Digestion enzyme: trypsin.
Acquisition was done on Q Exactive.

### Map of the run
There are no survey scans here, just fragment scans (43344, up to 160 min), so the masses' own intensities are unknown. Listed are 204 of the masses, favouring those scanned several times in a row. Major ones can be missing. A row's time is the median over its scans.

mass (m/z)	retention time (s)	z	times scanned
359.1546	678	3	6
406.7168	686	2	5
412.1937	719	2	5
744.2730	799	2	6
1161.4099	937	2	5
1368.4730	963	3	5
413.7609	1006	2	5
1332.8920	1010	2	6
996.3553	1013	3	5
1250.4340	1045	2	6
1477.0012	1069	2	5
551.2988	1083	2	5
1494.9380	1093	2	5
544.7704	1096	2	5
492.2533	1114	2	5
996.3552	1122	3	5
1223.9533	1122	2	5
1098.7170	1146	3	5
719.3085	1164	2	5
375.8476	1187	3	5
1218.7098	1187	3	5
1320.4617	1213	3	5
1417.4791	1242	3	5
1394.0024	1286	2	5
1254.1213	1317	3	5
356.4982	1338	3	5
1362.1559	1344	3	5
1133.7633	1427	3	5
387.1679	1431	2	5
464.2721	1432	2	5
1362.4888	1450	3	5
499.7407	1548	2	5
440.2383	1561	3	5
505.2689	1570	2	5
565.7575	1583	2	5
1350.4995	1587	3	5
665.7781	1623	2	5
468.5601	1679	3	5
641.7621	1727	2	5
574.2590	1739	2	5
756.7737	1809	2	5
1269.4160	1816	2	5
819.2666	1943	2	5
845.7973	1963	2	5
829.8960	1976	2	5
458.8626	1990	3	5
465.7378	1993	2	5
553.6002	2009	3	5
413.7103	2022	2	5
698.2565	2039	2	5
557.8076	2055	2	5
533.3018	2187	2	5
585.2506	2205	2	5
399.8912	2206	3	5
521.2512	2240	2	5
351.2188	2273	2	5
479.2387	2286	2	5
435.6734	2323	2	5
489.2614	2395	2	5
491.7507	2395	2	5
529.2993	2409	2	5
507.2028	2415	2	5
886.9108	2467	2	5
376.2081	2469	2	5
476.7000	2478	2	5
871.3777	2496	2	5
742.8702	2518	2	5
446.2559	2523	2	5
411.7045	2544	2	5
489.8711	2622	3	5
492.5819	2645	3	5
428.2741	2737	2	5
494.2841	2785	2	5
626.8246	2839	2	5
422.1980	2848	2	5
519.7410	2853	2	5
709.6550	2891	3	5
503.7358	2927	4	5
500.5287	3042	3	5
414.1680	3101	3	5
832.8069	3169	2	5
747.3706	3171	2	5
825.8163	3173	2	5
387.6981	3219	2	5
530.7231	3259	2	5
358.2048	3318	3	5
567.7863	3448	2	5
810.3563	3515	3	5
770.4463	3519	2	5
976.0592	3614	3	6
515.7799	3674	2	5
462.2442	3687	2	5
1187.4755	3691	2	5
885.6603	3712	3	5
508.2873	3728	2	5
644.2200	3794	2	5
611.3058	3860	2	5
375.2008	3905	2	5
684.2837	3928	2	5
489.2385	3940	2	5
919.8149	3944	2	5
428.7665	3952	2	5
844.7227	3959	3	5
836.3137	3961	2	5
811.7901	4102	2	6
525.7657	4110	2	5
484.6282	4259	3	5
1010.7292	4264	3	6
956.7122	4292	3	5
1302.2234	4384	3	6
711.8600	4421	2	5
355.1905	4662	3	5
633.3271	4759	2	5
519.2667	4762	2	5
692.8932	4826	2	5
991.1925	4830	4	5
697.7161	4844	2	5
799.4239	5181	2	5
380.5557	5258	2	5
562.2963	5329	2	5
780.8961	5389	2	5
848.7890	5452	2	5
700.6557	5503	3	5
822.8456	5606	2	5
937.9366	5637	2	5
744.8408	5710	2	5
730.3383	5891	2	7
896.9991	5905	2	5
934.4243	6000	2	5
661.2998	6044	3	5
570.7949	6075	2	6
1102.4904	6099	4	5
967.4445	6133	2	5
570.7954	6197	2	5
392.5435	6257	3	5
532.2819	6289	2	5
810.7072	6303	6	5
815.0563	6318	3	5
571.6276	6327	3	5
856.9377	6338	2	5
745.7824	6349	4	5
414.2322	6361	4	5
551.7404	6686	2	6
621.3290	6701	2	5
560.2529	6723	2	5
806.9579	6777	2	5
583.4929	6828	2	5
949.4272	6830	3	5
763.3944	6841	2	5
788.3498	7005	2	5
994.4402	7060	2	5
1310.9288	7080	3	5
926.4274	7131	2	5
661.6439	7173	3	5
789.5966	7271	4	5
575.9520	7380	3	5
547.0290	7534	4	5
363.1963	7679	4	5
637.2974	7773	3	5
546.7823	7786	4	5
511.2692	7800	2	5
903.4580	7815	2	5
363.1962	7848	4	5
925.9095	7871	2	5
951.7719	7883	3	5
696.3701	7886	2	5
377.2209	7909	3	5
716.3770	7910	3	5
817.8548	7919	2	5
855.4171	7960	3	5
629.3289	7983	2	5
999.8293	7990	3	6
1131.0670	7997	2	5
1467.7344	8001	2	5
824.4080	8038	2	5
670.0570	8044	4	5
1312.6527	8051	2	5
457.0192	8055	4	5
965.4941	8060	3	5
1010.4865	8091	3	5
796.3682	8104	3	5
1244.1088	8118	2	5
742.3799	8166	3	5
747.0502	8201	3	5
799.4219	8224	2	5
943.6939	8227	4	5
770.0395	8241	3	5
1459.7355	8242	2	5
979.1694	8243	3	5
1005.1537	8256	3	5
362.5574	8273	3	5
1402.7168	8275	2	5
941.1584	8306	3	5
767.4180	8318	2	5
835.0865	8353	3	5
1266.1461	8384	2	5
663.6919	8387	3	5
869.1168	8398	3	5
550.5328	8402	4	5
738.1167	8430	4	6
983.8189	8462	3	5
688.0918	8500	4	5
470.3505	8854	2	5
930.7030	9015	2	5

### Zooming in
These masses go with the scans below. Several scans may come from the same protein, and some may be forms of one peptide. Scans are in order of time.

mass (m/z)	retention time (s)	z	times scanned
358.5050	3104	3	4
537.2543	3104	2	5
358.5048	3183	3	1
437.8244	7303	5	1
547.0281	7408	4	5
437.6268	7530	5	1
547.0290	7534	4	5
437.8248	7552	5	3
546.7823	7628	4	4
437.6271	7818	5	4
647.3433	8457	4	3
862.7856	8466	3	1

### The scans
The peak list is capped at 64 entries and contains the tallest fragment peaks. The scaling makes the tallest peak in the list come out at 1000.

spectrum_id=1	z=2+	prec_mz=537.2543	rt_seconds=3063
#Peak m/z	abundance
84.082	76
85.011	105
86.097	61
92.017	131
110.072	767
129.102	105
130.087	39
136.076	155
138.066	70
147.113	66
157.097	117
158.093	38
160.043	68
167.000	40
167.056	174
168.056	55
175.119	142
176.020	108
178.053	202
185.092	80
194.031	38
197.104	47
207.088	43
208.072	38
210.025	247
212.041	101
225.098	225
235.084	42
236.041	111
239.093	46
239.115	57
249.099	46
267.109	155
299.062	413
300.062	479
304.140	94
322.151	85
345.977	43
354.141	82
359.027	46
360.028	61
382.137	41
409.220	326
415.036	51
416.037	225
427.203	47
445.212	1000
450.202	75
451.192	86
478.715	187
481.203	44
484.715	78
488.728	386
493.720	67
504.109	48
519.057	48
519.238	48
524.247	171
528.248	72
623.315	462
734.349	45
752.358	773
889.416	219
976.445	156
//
Best hit: PSHEVDFSR (very strong)
Assigned peaks: imm. H at 110.072 | a2 at 157.097 | y1-NH3 at 158.093 | y1 at 175.119 | b2 at 185.092 | internal SH-CO at 197.104 | internal SH-H2O at 207.088 | internal SH at 225.098 | internal HE-CO at 239.115 | internal HE-H2O at 249.099 | internal HE at 267.109 | b3-H2O at 304.140 | b3 at 322.151 | internal SHE at 354.141 | y3 at 409.220 | y7^2+ at 445.212 | b8^2+ at 450.202 | b4 at 451.192 | internal HEVD at 481.203 | y8^2+ at 488.728 | y4 at 524.247 | parent-H2O^2+ at 528.248 | y5 at 623.315 | y6-H2O at 734.349 | y6 at 752.358 | y7 at 889.416 | y8 at 976.445

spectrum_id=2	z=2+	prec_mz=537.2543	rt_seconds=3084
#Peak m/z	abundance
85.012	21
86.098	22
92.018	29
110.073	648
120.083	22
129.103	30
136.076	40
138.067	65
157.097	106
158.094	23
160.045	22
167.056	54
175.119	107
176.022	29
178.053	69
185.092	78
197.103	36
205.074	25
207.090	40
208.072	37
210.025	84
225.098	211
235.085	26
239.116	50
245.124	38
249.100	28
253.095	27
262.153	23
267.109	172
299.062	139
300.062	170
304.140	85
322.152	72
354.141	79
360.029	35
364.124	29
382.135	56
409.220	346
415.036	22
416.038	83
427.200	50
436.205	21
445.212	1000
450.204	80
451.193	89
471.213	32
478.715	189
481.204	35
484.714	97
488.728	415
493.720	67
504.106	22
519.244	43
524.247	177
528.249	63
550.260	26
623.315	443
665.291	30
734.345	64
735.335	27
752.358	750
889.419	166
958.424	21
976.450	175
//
Same precursor as scan 1 and at about the same time. The peaks in common include that scan's y3, y4, y5, y6, y7, y7^2+, y8 and y8^2+.
Best hit: PSHEVDFSR (very strong)
Assigned peaks: imm. H at 110.073 | imm. F at 120.083 | a2 at 157.097 | y1-NH3 at 158.094 | y1 at 175.119 | b2 at 185.092 | internal SH-CO at 197.103 | internal SH-H2O at 207.090 | internal SH at 225.098 | internal HE-CO at 239.116 | y2-NH3 at 245.124 | internal HE-H2O at 249.100 | y2 at 262.153 | internal HE at 267.109 | b3-H2O at 304.140 | b3 at 322.152 | internal SHE at 354.141 | y3 at 409.220 | y7-H2O^2+ at 436.205 | y7^2+ at 445.212 | b8^2+ at 450.204 | b4 at 451.193 | internal HEVD at 481.204 | y8^2+ at 488.728 | y4 at 524.247 | parent-H2O^2+ at 528.249 | b5 at 550.260 | y5 at 623.315 | b6 at 665.291 | y6-H2O at 734.345 | y6-NH3 at 735.335 | y6 at 752.358 | y7 at 889.419 | y8 at 976.450

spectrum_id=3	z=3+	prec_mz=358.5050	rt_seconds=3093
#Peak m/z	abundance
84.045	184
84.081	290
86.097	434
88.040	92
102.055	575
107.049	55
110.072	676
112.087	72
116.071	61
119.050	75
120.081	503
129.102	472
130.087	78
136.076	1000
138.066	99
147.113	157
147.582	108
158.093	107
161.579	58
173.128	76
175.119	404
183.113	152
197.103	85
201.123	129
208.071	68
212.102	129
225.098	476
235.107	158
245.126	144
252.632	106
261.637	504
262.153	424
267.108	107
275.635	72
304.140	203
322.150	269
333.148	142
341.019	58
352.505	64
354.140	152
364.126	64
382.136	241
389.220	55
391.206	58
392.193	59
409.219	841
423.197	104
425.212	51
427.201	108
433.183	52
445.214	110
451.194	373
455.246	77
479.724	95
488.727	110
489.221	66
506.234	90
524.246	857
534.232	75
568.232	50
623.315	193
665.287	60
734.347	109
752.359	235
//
Same neutral mass as scan 1, in a different charge state. Shared peaks include scan 1's b4, y1, y3, y4, y5, y6, y7^2+ and y8^2+.
Best hit: PSHEVDFSR (very strong)
Assigned peaks: imm. E-H2O at 84.045 | imm. D at 88.040 | imm. E at 102.055 | imm. H at 110.072 | imm. R-NH3 at 112.087 | imm. F at 120.081 | y1-NH3 at 158.093 | b3^2+ at 161.579 | y1 at 175.119 | internal SH-CO at 197.103 | internal SH at 225.098 | internal FS at 235.107 | y2-NH3 at 245.126 | y2 at 262.153 | internal HE at 267.108 | b5^2+ at 275.635 | b3-H2O at 304.140 | b3 at 322.150 | b6^2+ at 333.148 | parent-H2O^3+ at 352.505 | internal SHE at 354.140 | y3-H2O at 391.206 | y3-NH3 at 392.193 | y3 at 409.219 | a4 at 423.197 | b4-H2O at 433.183 | y7^2+ at 445.214 | b4 at 451.194 | y8-H2O^2+ at 479.724 | y8^2+ at 488.727 | y4-H2O at 506.234 | y4 at 524.246 | y5 at 623.315 | b6 at 665.287 | y6-H2O at 734.347 | y6 at 752.359

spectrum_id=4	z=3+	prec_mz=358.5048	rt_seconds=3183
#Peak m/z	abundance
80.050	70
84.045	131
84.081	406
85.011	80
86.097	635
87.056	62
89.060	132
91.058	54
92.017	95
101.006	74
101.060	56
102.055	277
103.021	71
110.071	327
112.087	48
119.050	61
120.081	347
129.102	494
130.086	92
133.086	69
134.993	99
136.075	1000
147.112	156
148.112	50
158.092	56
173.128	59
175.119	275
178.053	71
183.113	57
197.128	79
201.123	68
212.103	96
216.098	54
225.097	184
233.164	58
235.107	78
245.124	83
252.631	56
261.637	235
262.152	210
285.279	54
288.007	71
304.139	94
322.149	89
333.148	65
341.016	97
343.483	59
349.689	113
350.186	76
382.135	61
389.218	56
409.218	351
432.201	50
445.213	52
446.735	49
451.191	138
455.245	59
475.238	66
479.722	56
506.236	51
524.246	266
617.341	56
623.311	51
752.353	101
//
The same precursor as scan 3. Recurring here: scan 3's b6^2+, y1, y2, y3, y4, y5, y6 and y7^2+.
Best hit: PSHEVDFSR (very strong)
Assigned peaks: imm. E-H2O at 84.045 | imm. E at 102.055 | imm. H at 110.071 | imm. R-NH3 at 112.087 | imm. F at 120.081 | y1-NH3 at 158.092 | y1 at 175.119 | y2-NH3 at 245.124 | y2 at 262.152 | b3-H2O at 304.139 | b3 at 322.149 | b6^2+ at 333.148 | y3 at 409.218 | y7^2+ at 445.213 | b4 at 451.191 | y8-H2O^2+ at 479.722 | y4-H2O at 506.236 | y4 at 524.246 | y5 at 623.311 | y6 at 752.353

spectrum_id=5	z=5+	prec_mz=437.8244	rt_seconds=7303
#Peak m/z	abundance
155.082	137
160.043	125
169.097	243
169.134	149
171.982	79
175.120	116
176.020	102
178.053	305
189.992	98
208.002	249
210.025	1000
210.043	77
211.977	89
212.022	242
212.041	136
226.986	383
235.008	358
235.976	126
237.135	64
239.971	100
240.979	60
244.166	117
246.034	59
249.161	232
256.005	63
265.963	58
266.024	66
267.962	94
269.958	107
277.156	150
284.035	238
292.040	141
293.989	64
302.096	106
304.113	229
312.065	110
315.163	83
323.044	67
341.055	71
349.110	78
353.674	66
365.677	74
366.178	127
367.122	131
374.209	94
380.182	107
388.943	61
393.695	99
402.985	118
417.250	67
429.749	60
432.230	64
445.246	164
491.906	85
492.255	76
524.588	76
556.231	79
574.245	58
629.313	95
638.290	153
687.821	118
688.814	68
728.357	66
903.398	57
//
Best hit: YLPAIGPVVKQ(deam)DC(cam)NHC(cam)GKK (moderate) or YLPAIGPVVKQDC(cam)N(deam)HC(cam)GKK (very weak)
The site of the modification is ambiguous.
Assigned peaks (first sequence): a2 at 249.161 | b2 at 277.156 | y5^2+ at 315.163 | b3 at 374.209 | a4 at 417.250 | b4 at 445.246 | y12^3+ at 491.906 | y10^2+ at 638.290 | y11^2+ at 687.821 | y12-H2O^2+ at 728.357 | y7 at 903.398

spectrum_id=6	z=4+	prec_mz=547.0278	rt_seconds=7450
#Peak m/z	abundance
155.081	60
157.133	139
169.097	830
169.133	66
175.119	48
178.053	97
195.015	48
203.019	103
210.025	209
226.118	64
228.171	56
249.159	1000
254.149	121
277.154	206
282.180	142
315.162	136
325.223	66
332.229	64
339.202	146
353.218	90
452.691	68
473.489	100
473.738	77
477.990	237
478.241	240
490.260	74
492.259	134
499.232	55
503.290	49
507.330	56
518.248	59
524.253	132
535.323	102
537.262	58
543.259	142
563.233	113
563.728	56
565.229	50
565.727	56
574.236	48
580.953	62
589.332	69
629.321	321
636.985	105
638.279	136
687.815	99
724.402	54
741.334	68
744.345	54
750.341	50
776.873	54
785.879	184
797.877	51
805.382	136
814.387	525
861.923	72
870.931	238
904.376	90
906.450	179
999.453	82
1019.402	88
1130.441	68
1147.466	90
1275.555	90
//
Best hit: YLPAIGPVVKQDC(cam)N(deam)HC(cam)GKK (very strong)
Assigned peaks: internal GP at 155.081 | internal PA at 169.097 | internal VK at 228.171 | a2 at 249.159 | internal GPV at 254.149 | b2 at 277.154 | internal LPA at 282.180 | y5^2+ at 315.162 | y3 at 332.229 | internal PAIG at 339.202 | internal GPVV at 353.218 | y7^2+ at 452.691 | y17^4+ at 477.990 | y17^4+ M+1 at 478.241 | y4 at 492.259 | y13^3+ at 524.253 | internal PAIGPV at 535.323 | y14^3+ at 543.259 | y9-H2O^2+ at 565.229 | y9-NH3^2+ at 565.727 | y9^2+ at 574.236 | y15^3+ at 580.953 | y5 at 629.321 | y17^3+ at 636.985 | y10^2+ at 638.279 | y11^2+ at 687.815 | y6 at 744.345 | y13-H2O^2+ at 776.873 | y13^2+ at 785.879 | y14-H2O^2+ at 805.382 | y14^2+ at 814.387 | y15-H2O^2+ at 861.923 | y15^2+ at 870.931 | y7 at 904.376 | y16^2+ at 906.450 | y8 at 1019.402 | y9-NH3 at 1130.441 | y9 at 1147.466 | y10 at 1275.555

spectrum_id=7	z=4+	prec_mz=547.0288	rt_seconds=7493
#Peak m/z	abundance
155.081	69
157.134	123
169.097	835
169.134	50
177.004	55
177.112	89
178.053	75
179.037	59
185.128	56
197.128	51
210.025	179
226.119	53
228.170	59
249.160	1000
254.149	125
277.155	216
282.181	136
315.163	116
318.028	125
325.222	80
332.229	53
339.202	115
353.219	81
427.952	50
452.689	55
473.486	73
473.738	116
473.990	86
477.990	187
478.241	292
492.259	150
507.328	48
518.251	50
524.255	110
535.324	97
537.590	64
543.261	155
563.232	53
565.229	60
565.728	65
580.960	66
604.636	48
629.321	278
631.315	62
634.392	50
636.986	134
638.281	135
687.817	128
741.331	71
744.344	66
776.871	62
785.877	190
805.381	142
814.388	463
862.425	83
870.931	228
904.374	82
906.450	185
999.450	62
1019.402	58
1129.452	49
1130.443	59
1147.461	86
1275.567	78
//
The same precursor as scan 6. Recurring here: scan 6's y13^3+, y14^2+, y14^3+, y15^2+, y15^3+, y16^2+, y17^3+ and y17^4+.
Best hit: YLPAIGPVVKQDC(cam)N(deam)HC(cam)GKK (very strong)
Assigned peaks: internal GP at 155.081 | internal AI-CO at 157.134 | internal PA at 169.097 | internal PV-CO at 169.134 | internal AI at 185.128 | internal PV at 197.128 | internal VK at 228.170 | a2 at 249.160 | internal GPV at 254.149 | b2 at 277.155 | internal LPA at 282.181 | y5^2+ at 315.163 | y3 at 332.229 | internal PAIG at 339.202 | internal GPVV at 353.219 | y7^2+ at 452.689 | y17^4+ at 477.990 | y17^4+ M+1 at 478.241 | y4 at 492.259 | y13^3+ at 524.255 | internal PAIGPV at 535.324 | y14^3+ at 543.261 | y9-H2O^2+ at 565.229 | y9-NH3^2+ at 565.728 | y15^3+ at 580.960 | y16^3+ at 604.636 | y5 at 629.321 | y17^3+ at 636.986 | y10^2+ at 638.281 | y11^2+ at 687.817 | y6 at 744.344 | y13-H2O^2+ at 776.871 | y13^2+ at 785.877 | y14-H2O^2+ at 805.381 | y14^2+ at 814.388 | y15-NH3^2+ at 862.425 | y15^2+ at 870.931 | y7 at 904.374 | y16^2+ at 906.450 | y8 at 1019.402 | y9-H2O at 1129.452 | y9-NH3 at 1130.443 | y9 at 1147.461 | y10 at 1275.567

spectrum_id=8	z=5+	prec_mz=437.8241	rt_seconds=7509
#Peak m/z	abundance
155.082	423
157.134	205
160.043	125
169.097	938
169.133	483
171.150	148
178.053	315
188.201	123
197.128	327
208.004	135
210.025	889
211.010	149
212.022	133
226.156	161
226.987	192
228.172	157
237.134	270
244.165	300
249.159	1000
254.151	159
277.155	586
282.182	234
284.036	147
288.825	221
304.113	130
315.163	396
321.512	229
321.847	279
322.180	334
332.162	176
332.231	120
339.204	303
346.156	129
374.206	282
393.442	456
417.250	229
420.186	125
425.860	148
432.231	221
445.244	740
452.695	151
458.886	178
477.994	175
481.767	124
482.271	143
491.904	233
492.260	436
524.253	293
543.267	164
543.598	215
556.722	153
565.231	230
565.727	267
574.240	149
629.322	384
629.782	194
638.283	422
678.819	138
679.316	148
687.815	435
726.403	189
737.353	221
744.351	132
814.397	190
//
Same neutral mass as scan 7, at another charge and at about the same time. Recurring here: that scan's y5^2+, y6, y7^2+, y10^2+, y11^2+, y13^3+, y14^2+ and y14^3+.
Best hit: YLPAIGPVVKQDC(cam)N(deam)HC(cam)GKK (very strong)
Assigned peaks: internal GP at 155.082 | internal PA at 169.097 | internal PV-CO at 169.133 | internal PV at 197.128 | internal VK at 228.172 | a2 at 249.159 | internal GPV at 254.151 | b2 at 277.155 | internal LPA at 282.182 | y5^2+ at 315.163 | y3 at 332.231 | internal PAIG at 339.204 | internal C(cam)GK at 346.156 | b3 at 374.206 | a4 at 417.250 | y10^3+ at 425.860 | b4 at 445.244 | y7^2+ at 452.695 | y11^3+ at 458.886 | y12^3+ at 491.904 | y4 at 492.260 | y13^3+ at 524.253 | y14^3+ at 543.267 | y14^3+ M+1 at 543.598 | y9-H2O^2+ at 565.231 | y9-NH3^2+ at 565.727 | y9^2+ at 574.240 | y5 at 629.322 | y10^2+ at 638.283 | y11-H2O^2+ at 678.819 | y11-NH3^2+ at 679.316 | y11^2+ at 687.815 | y12^2+ at 737.353 | y6 at 744.351 | y14^2+ at 814.397

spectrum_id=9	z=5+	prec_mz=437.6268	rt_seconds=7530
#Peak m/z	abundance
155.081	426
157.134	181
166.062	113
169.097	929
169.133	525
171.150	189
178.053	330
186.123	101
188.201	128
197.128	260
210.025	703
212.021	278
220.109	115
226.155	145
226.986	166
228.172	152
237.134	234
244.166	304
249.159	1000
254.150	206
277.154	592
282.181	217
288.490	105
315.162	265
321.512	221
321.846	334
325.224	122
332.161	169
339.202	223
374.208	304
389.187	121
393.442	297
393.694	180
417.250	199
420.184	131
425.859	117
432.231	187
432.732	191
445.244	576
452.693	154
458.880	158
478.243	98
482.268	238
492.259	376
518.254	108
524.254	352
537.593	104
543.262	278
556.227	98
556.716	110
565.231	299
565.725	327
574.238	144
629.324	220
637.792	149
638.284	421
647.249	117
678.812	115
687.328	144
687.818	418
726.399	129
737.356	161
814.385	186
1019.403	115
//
Relative to scan 6, the neutral mass is about 0.98 Da lighter. Shared peaks include that scan's b2, y4, y5 and y5^2+. Shifted by that mass, divided by the ion's charge: that scan's y10^2+ to 637.792, y11^2+ to 687.328.
Best hit: YLPAIGPVVKQDC(cam)NHC(cam)GKK (strong)
Assigned peaks: a2 at 249.159 | internal GPV at 254.150 | b2 at 277.154 | internal LPA at 282.181 | y5^2+ at 315.162 | internal PAIG at 339.202 | b3 at 374.208 | a4 at 417.250 | b4 at 445.244 | y4 at 492.259 | y9-NH3^2+ at 565.231 | y5 at 629.324 | y10^2+ at 637.792 | y11-NH3^2+ at 678.812 | y11^2+ at 687.328

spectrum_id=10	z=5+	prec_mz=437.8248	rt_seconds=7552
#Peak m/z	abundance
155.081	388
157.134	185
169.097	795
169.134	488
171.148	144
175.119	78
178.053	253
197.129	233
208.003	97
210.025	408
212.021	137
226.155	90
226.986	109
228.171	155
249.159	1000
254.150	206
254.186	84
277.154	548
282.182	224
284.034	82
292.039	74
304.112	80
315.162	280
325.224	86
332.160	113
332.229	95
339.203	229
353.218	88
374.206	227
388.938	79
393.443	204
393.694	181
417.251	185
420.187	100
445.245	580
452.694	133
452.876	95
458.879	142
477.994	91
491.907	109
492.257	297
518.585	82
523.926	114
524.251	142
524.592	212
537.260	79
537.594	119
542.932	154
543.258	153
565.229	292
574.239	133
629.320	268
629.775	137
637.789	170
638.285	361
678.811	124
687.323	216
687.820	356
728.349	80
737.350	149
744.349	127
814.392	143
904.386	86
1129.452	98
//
The same neutral mass as scan 7, in a different charge state. Recurring here: that scan's y6, y7, y7^2+, y10^2+, y11^2+, y13^3+, y14^2+ and y14^3+.
Best hit: YLPAIGPVVKQDC(cam)N(deam)HC(cam)GKK (very strong)
Assigned peaks: internal GP at 155.081 | internal PA at 169.097 | internal PV-CO at 169.134 | internal PV at 197.129 | internal VK at 228.171 | a2 at 249.159 | internal GPV at 254.150 | b2 at 277.154 | internal LPA at 282.182 | y5^2+ at 315.162 | y3 at 332.229 | internal PAIG at 339.203 | internal GPVV at 353.218 | b3 at 374.206 | a4 at 417.251 | b4 at 445.245 | y7^2+ at 452.694 | y11^3+ at 458.879 | y12^3+ at 491.907 | y4 at 492.257 | y13^3+ at 524.251 | y14^3+ at 543.258 | y9-H2O^2+ at 565.229 | y9^2+ at 574.239 | y5 at 629.320 | y10-NH3^2+ at 629.775 | y10^2+ at 638.285 | y11-H2O^2+ at 678.811 | y11^2+ at 687.820 | y12-H2O^2+ at 728.349 | y12^2+ at 737.350 | y6 at 744.349 | y14^2+ at 814.392 | y7 at 904.386 | y9-H2O at 1129.452

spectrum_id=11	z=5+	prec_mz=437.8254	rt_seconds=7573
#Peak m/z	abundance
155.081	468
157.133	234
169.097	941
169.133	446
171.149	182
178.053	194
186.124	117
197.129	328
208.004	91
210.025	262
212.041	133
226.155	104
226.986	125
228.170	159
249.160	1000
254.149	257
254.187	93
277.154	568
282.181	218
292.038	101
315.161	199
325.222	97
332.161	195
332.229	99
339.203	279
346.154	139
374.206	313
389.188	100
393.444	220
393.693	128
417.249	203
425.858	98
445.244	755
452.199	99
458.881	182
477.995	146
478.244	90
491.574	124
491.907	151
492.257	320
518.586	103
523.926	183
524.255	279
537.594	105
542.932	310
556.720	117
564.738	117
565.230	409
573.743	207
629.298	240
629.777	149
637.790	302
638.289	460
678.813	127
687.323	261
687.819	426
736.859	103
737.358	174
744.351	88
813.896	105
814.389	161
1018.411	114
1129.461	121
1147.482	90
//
Best hit: YLPAIGPVVKQDC(cam)NHC(cam)GKK at M+1 (strong)
Assigned peaks: a2 at 249.160 | internal GPV at 254.149 | b2 at 277.154 | internal LPA at 282.181 | y5^2+ at 315.161 | y3 at 332.229 | internal PAIG at 339.203 | internal C(cam)GK at 346.154 | b3 at 374.206 | a4 at 417.249 | b4 at 445.244 | y7^2+ at 452.199 | y12^3+ at 491.574 | y12^3+ M+1 at 491.907 | y4 at 492.257 | y13^3+ at 523.926 | y13^3+ M+1 at 524.255 | y14^3+ at 542.932 | y9-H2O^2+ at 564.738 | y9-NH3^2+ at 565.230 | y9^2+ at 573.743 | y10^2+ at 637.790 | y10^2+ M+1 at 638.289 | y11-NH3^2+ at 678.813 | y11^2+ at 687.323 | y11^2+ M+1 at 687.819 | y12^2+ at 736.859 | y12^2+ M+1 at 737.358 | y14^2+ at 813.896 | y8 at 1018.411

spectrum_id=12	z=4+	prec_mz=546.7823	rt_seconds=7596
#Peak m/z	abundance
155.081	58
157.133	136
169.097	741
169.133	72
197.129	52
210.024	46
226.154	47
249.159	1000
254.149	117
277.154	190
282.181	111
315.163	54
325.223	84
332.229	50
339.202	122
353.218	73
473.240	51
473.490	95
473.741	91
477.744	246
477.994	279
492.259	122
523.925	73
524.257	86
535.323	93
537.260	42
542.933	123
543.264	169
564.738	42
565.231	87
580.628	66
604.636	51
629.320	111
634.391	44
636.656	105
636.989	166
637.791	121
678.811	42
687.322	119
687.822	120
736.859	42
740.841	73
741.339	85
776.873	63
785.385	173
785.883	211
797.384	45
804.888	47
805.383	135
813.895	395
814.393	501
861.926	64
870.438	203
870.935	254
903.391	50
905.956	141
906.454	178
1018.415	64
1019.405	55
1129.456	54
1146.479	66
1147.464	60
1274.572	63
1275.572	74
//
Same neutral mass as scan 9, in a different charge state. Recurring here: scan 9's b2, y4, y5, y5^2+, y10^2+ and y11^2+.
Best hit: YLPAIGPVVKQDC(cam)NHC(cam)GKK (very strong)
Assigned peaks: internal GP at 155.081 | internal PA at 169.097 | internal PV-CO at 169.133 | internal PV at 197.129 | a2 at 249.159 | internal GPV at 254.149 | b2 at 277.154 | internal LPA at 282.181 | y5^2+ at 315.163 | y3 at 332.229 | internal PAIG at 339.202 | internal GPVV at 353.218 | y17^4+ at 477.744 | y17^4+ M+1 at 477.994 | y4 at 492.259 | y13^3+ at 523.925 | y13^3+ M+1 at 524.257 | internal PAIGPV at 535.323 | y14^3+ at 542.933 | y14^3+ M+1 at 543.264 | y9-H2O^2+ at 564.738 | y9-NH3^2+ at 565.231 | y15^3+ at 580.628 | y5 at 629.320 | y17^3+ at 636.656 | y17^3+ M+1 at 636.989 | y10^2+ at 637.791 | y11-NH3^2+ at 678.811 | y11^2+ at 687.322 | y11^2+ M+1 at 687.822 | y12^2+ at 736.859 | y13-NH3^2+ at 776.873 | y13^2+ at 785.385 | y13^2+ M+1 at 785.883 | y14-H2O^2+ at 804.888 | y14-NH3^2+ at 805.383 | y14^2+ at 813.895 | y14^2+ M+1 at 814.393 | y15-NH3^2+ at 861.926 | y15^2+ at 870.438 | y15^2+ M+1 at 870.935 | y7 at 903.391 | y16^2+ at 905.956 | y16^2+ M+1 at 906.454 | y8 at 1018.415 | y9-NH3 at 1129.456 | y9 at 1146.479 | y10 at 1274.572 | y10 M+1 at 1275.572

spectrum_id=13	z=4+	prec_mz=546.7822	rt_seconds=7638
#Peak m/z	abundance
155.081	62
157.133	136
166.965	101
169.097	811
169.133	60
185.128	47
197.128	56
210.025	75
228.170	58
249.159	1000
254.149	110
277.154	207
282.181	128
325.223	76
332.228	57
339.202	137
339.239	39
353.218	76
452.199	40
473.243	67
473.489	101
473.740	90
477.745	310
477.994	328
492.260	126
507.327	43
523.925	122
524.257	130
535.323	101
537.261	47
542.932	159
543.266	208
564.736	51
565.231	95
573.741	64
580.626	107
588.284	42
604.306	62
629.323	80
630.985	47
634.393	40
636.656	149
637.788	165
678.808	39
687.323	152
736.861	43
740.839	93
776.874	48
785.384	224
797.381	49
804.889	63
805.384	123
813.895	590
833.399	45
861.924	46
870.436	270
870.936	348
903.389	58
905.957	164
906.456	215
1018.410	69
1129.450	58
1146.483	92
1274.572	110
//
Same precursor as scan 12. Recurring here: that scan's y13^3+, y14^2+, y14^3+, y15^2+, y15^3+, y16^2+, y17^3+ and y17^4+.
Best hit: YLPAIGPVVKQDC(cam)NHC(cam)GKK (very strong)
Assigned peaks: internal GP at 155.081 | internal AI-CO at 157.133 | internal PA at 169.097 | internal PV-CO at 169.133 | internal AI at 185.128 | internal PV at 197.128 | internal VK at 228.170 | a2 at 249.159 | internal GPV at 254.149 | b2 at 277.154 | internal LPA at 282.181 | y3 at 332.228 | internal PAIG at 339.202 | internal GPVV at 353.218 | y7^2+ at 452.199 | y17^4+ at 477.745 | y17^4+ M+1 at 477.994 | y4 at 492.260 | y13^3+ at 523.925 | y13^3+ M+1 at 524.257 | internal PAIGPV at 535.323 | y14^3+ at 542.932 | y14^3+ M+1 at 543.266 | y9-H2O^2+ at 564.736 | y9-NH3^2+ at 565.231 | y9^2+ at 573.741 | y15^3+ at 580.626 | y16^3+ at 604.306 | y5 at 629.323 | y17^3+ at 636.656 | y10^2+ at 637.788 | y11-NH3^2+ at 678.808 | y11^2+ at 687.323 | y12^2+ at 736.861 | y13-NH3^2+ at 776.874 | y13^2+ at 785.384 | y14-H2O^2+ at 804.889 | y14-NH3^2+ at 805.384 | y14^2+ at 813.895 | y15-NH3^2+ at 861.924 | y15^2+ at 870.436 | y15^2+ M+1 at 870.936 | y7 at 903.389 | y16^2+ at 905.957 | y16^2+ M+1 at 906.456 | y8 at 1018.410 | y9-NH3 at 1129.450 | y9 at 1146.483 | y10 at 1274.572

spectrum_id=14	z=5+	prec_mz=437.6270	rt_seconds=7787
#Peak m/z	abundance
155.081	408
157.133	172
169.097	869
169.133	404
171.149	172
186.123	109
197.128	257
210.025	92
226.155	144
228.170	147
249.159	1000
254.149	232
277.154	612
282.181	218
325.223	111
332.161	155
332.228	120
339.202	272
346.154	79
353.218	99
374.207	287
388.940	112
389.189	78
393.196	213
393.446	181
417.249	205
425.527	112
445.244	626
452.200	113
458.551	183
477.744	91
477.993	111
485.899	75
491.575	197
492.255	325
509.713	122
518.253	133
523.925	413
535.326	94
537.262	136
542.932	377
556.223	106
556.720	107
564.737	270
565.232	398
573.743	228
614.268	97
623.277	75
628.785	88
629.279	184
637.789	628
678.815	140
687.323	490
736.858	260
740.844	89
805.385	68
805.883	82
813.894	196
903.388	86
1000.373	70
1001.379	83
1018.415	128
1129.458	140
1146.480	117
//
The same precursor as scan 9, but 4 min later. Shared peaks include that scan's b2, b3, b4, y4, y10^2+ and y11^2+.
Best hit: YLPAIGPVVKQDC(cam)NHC(cam)GKK (very strong)
Assigned peaks: internal GP at 155.081 | internal PA at 169.097 | internal PV-CO at 169.133 | internal GK at 186.123 | internal PV at 197.128 | internal VK at 228.170 | a2 at 249.159 | internal GPV at 254.149 | b2 at 277.154 | internal LPA at 282.181 | y3 at 332.228 | internal PAIG at 339.202 | internal C(cam)GK at 346.154 | internal GPVV at 353.218 | b3 at 374.207 | a4 at 417.249 | y10^3+ at 425.527 | b4 at 445.244 | y7^2+ at 452.200 | y11^3+ at 458.551 | y12^3+ at 491.575 | y4 at 492.255 | y8^2+ at 509.713 | y13^3+ at 523.925 | internal PAIGPV at 535.326 | y14^3+ at 542.932 | y9-H2O^2+ at 564.737 | y9-NH3^2+ at 565.232 | y9^2+ at 573.743 | y10-H2O^2+ at 628.785 | y10-NH3^2+ at 629.279 | y10^2+ at 637.789 | y11-NH3^2+ at 678.815 | y11^2+ at 687.323 | y12^2+ at 736.858 | y14-NH3^2+ at 805.385 | y14-NH3^2+ M+1 at 805.883 | y14^2+ at 813.894 | y7 at 903.388 | y8 at 1018.415 | y9-NH3 at 1129.458 | y9 at 1146.480

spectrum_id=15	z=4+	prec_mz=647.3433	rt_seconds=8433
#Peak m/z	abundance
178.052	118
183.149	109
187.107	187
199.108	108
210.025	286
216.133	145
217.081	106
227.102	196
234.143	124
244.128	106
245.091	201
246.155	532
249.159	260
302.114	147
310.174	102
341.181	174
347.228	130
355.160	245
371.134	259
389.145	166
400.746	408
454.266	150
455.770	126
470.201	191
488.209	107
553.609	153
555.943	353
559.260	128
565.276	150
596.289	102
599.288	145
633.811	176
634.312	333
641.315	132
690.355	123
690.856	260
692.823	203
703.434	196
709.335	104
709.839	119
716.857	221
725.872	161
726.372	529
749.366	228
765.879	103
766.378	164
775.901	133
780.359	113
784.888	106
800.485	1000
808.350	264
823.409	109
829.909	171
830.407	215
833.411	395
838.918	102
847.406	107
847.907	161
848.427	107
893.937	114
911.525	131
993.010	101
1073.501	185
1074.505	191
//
Best hit: C(cam)WVKN(-nh3)HPIKAQSPEQPGSVILSK (very weak)
Assigned peaks: y2-H2O at 216.133 | y2 at 234.143 | internal GSV at 244.128 | internal PGSV at 341.181 | y3 at 347.228 | internal PEQ at 355.160 | y8^2+ at 400.746 | internal PGSVI at 454.266 | y9-H2O^2+ at 455.770 | b14^3+ at 553.609 | b9-NH3^2+ at 565.276 | b15^3+ at 596.289 | y7 at 703.434 | b12^2+ at 716.857 | a6 at 780.359 | y8 at 800.485 | b6 at 808.350 | b14^2+ at 829.909 | b14^2+ M+1 at 830.407 | b15^2+ at 893.937 | y9-NH3 at 911.525

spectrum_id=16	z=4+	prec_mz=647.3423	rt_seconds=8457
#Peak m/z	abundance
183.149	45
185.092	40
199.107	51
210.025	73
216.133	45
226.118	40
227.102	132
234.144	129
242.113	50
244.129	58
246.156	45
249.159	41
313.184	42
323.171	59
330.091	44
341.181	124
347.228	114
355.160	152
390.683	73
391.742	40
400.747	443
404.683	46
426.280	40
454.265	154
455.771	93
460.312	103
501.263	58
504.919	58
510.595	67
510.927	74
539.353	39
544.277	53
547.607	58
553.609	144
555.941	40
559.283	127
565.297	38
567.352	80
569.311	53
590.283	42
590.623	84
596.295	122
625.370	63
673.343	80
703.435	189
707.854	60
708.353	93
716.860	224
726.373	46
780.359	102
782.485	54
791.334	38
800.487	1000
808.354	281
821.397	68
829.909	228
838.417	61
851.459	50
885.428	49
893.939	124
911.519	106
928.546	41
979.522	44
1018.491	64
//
Best hit: C(pyrocam)WVKNHPIKAQSPEQPGSVILSK (moderate)
Assigned peaks: internal SP at 185.092 | internal PE-CO at 199.107 | y2-H2O at 216.133 | internal QP at 226.118 | internal PE at 227.102 | y2 at 234.144 | internal PGS at 242.113 | internal GSV at 244.129 | b2 at 330.091 | internal PGSV at 341.181 | y3 at 347.228 | internal PEQ at 355.160 | y8-H2O^2+ at 391.742 | y8^2+ at 400.747 | b6^2+ at 404.683 | internal PGSVI at 454.265 | y9-H2O^2+ at 455.771 | y4 at 460.312 | b13^3+ at 510.595 | b13^3+ M+1 at 510.927 | b14^3+ at 553.609 | internal PGSVIL at 567.352 | y11-NH3^2+ at 569.311 | b15^3+ at 596.295 | internal PIKAQS at 625.370 | b11^2+ at 673.343 | y7 at 703.435 | b12-H2O^2+ at 707.854 | b12-NH3^2+ at 708.353 | b12^2+ at 716.860 | a6 at 780.359 | b6-NH3 at 791.334 | y8 at 800.487 | b6 at 808.354 | b14-NH3^2+ at 821.397 | b14^2+ at 829.909 | b15-NH3^2+ at 885.428 | b15^2+ at 893.939 | y9-NH3 at 911.519 | y9 at 928.546 | b8 at 1018.491

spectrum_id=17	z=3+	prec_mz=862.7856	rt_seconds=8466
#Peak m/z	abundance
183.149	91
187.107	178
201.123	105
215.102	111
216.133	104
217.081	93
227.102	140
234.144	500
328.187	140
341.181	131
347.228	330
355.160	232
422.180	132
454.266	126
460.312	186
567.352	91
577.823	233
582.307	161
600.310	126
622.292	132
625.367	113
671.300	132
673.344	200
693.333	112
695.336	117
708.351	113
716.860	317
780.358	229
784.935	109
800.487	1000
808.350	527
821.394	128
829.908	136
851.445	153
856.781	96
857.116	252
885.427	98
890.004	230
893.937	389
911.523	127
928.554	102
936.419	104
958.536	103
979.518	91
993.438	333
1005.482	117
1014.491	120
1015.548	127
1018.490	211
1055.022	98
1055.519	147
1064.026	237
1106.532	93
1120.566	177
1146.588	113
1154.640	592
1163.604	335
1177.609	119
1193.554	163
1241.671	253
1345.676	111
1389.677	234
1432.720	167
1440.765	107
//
Best hit: C(pyrocam)WVKNHPIKAQSPEQPGSVILSK (moderate)
Assigned peaks: internal SV at 187.107 | internal LS at 201.123 | y2-H2O at 216.133 | internal PE at 227.102 | y2 at 234.144 | internal PGSV at 341.181 | y3 at 347.228 | internal PEQ at 355.160 | internal PGSVI at 454.266 | y4 at 460.312 | internal PGSVIL at 567.352 | y11^2+ at 577.823 | b10-H2O^2+ at 600.310 | internal PIKAQS at 625.367 | b5 at 671.300 | b11^2+ at 673.344 | b12-NH3^2+ at 708.351 | b12^2+ at 716.860 | a6 at 780.358 | y15^2+ at 784.935 | y8 at 800.487 | b6 at 808.350 | b14-NH3^2+ at 821.394 | b14^2+ at 829.908 | parent-H2O^3+ at 856.781 | parent-NH3^3+ at 857.116 | b15-NH3^2+ at 885.427 | y17^2+ at 890.004 | b15^2+ at 893.937 | y9-NH3 at 911.523 | y18^2+ at 958.536 | b18-H2O^2+ at 1005.482 | b18^2+ at 1014.491 | y19^2+ at 1015.548 | b8 at 1018.490 | b19-H2O^2+ at 1055.022 | b19-NH3^2+ at 1055.519 | b19^2+ at 1064.026 | b20^2+ at 1120.566 | b9 at 1146.588 | y11 at 1154.640 | y12 at 1241.671 | b11 at 1345.676 | b12 at 1432.720 | y14 at 1440.765

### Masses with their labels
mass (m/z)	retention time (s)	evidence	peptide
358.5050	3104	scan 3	PSHEVDFSR
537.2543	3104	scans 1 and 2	PSHEVDFSR
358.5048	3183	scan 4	PSHEVDFSR
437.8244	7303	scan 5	YLPAIGPVVKQ(deam)DC(cam)NHC(cam)GKK (site uncertain)
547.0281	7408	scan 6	YLPAIGPVVKQDC(cam)N(deam)HC(cam)GKK
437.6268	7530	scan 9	YLPAIGPVVKQDC(cam)NHC(cam)GKK
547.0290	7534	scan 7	YLPAIGPVVKQDC(cam)N(deam)HC(cam)GKK
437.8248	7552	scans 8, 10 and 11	YLPAIGPVVKQDC(cam)N(deam)HC(cam)GKK
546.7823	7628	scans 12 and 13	YLPAIGPVVKQDC(cam)NHC(cam)GKK
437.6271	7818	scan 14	YLPAIGPVVKQDC(cam)NHC(cam)GKK
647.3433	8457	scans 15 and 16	C(pyrocam)WVKNHPIKAQSPEQPGSVILSK (uncertain)
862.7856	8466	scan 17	C(pyrocam)WVKNHPIKAQSPEQPGSVILSK (uncertain)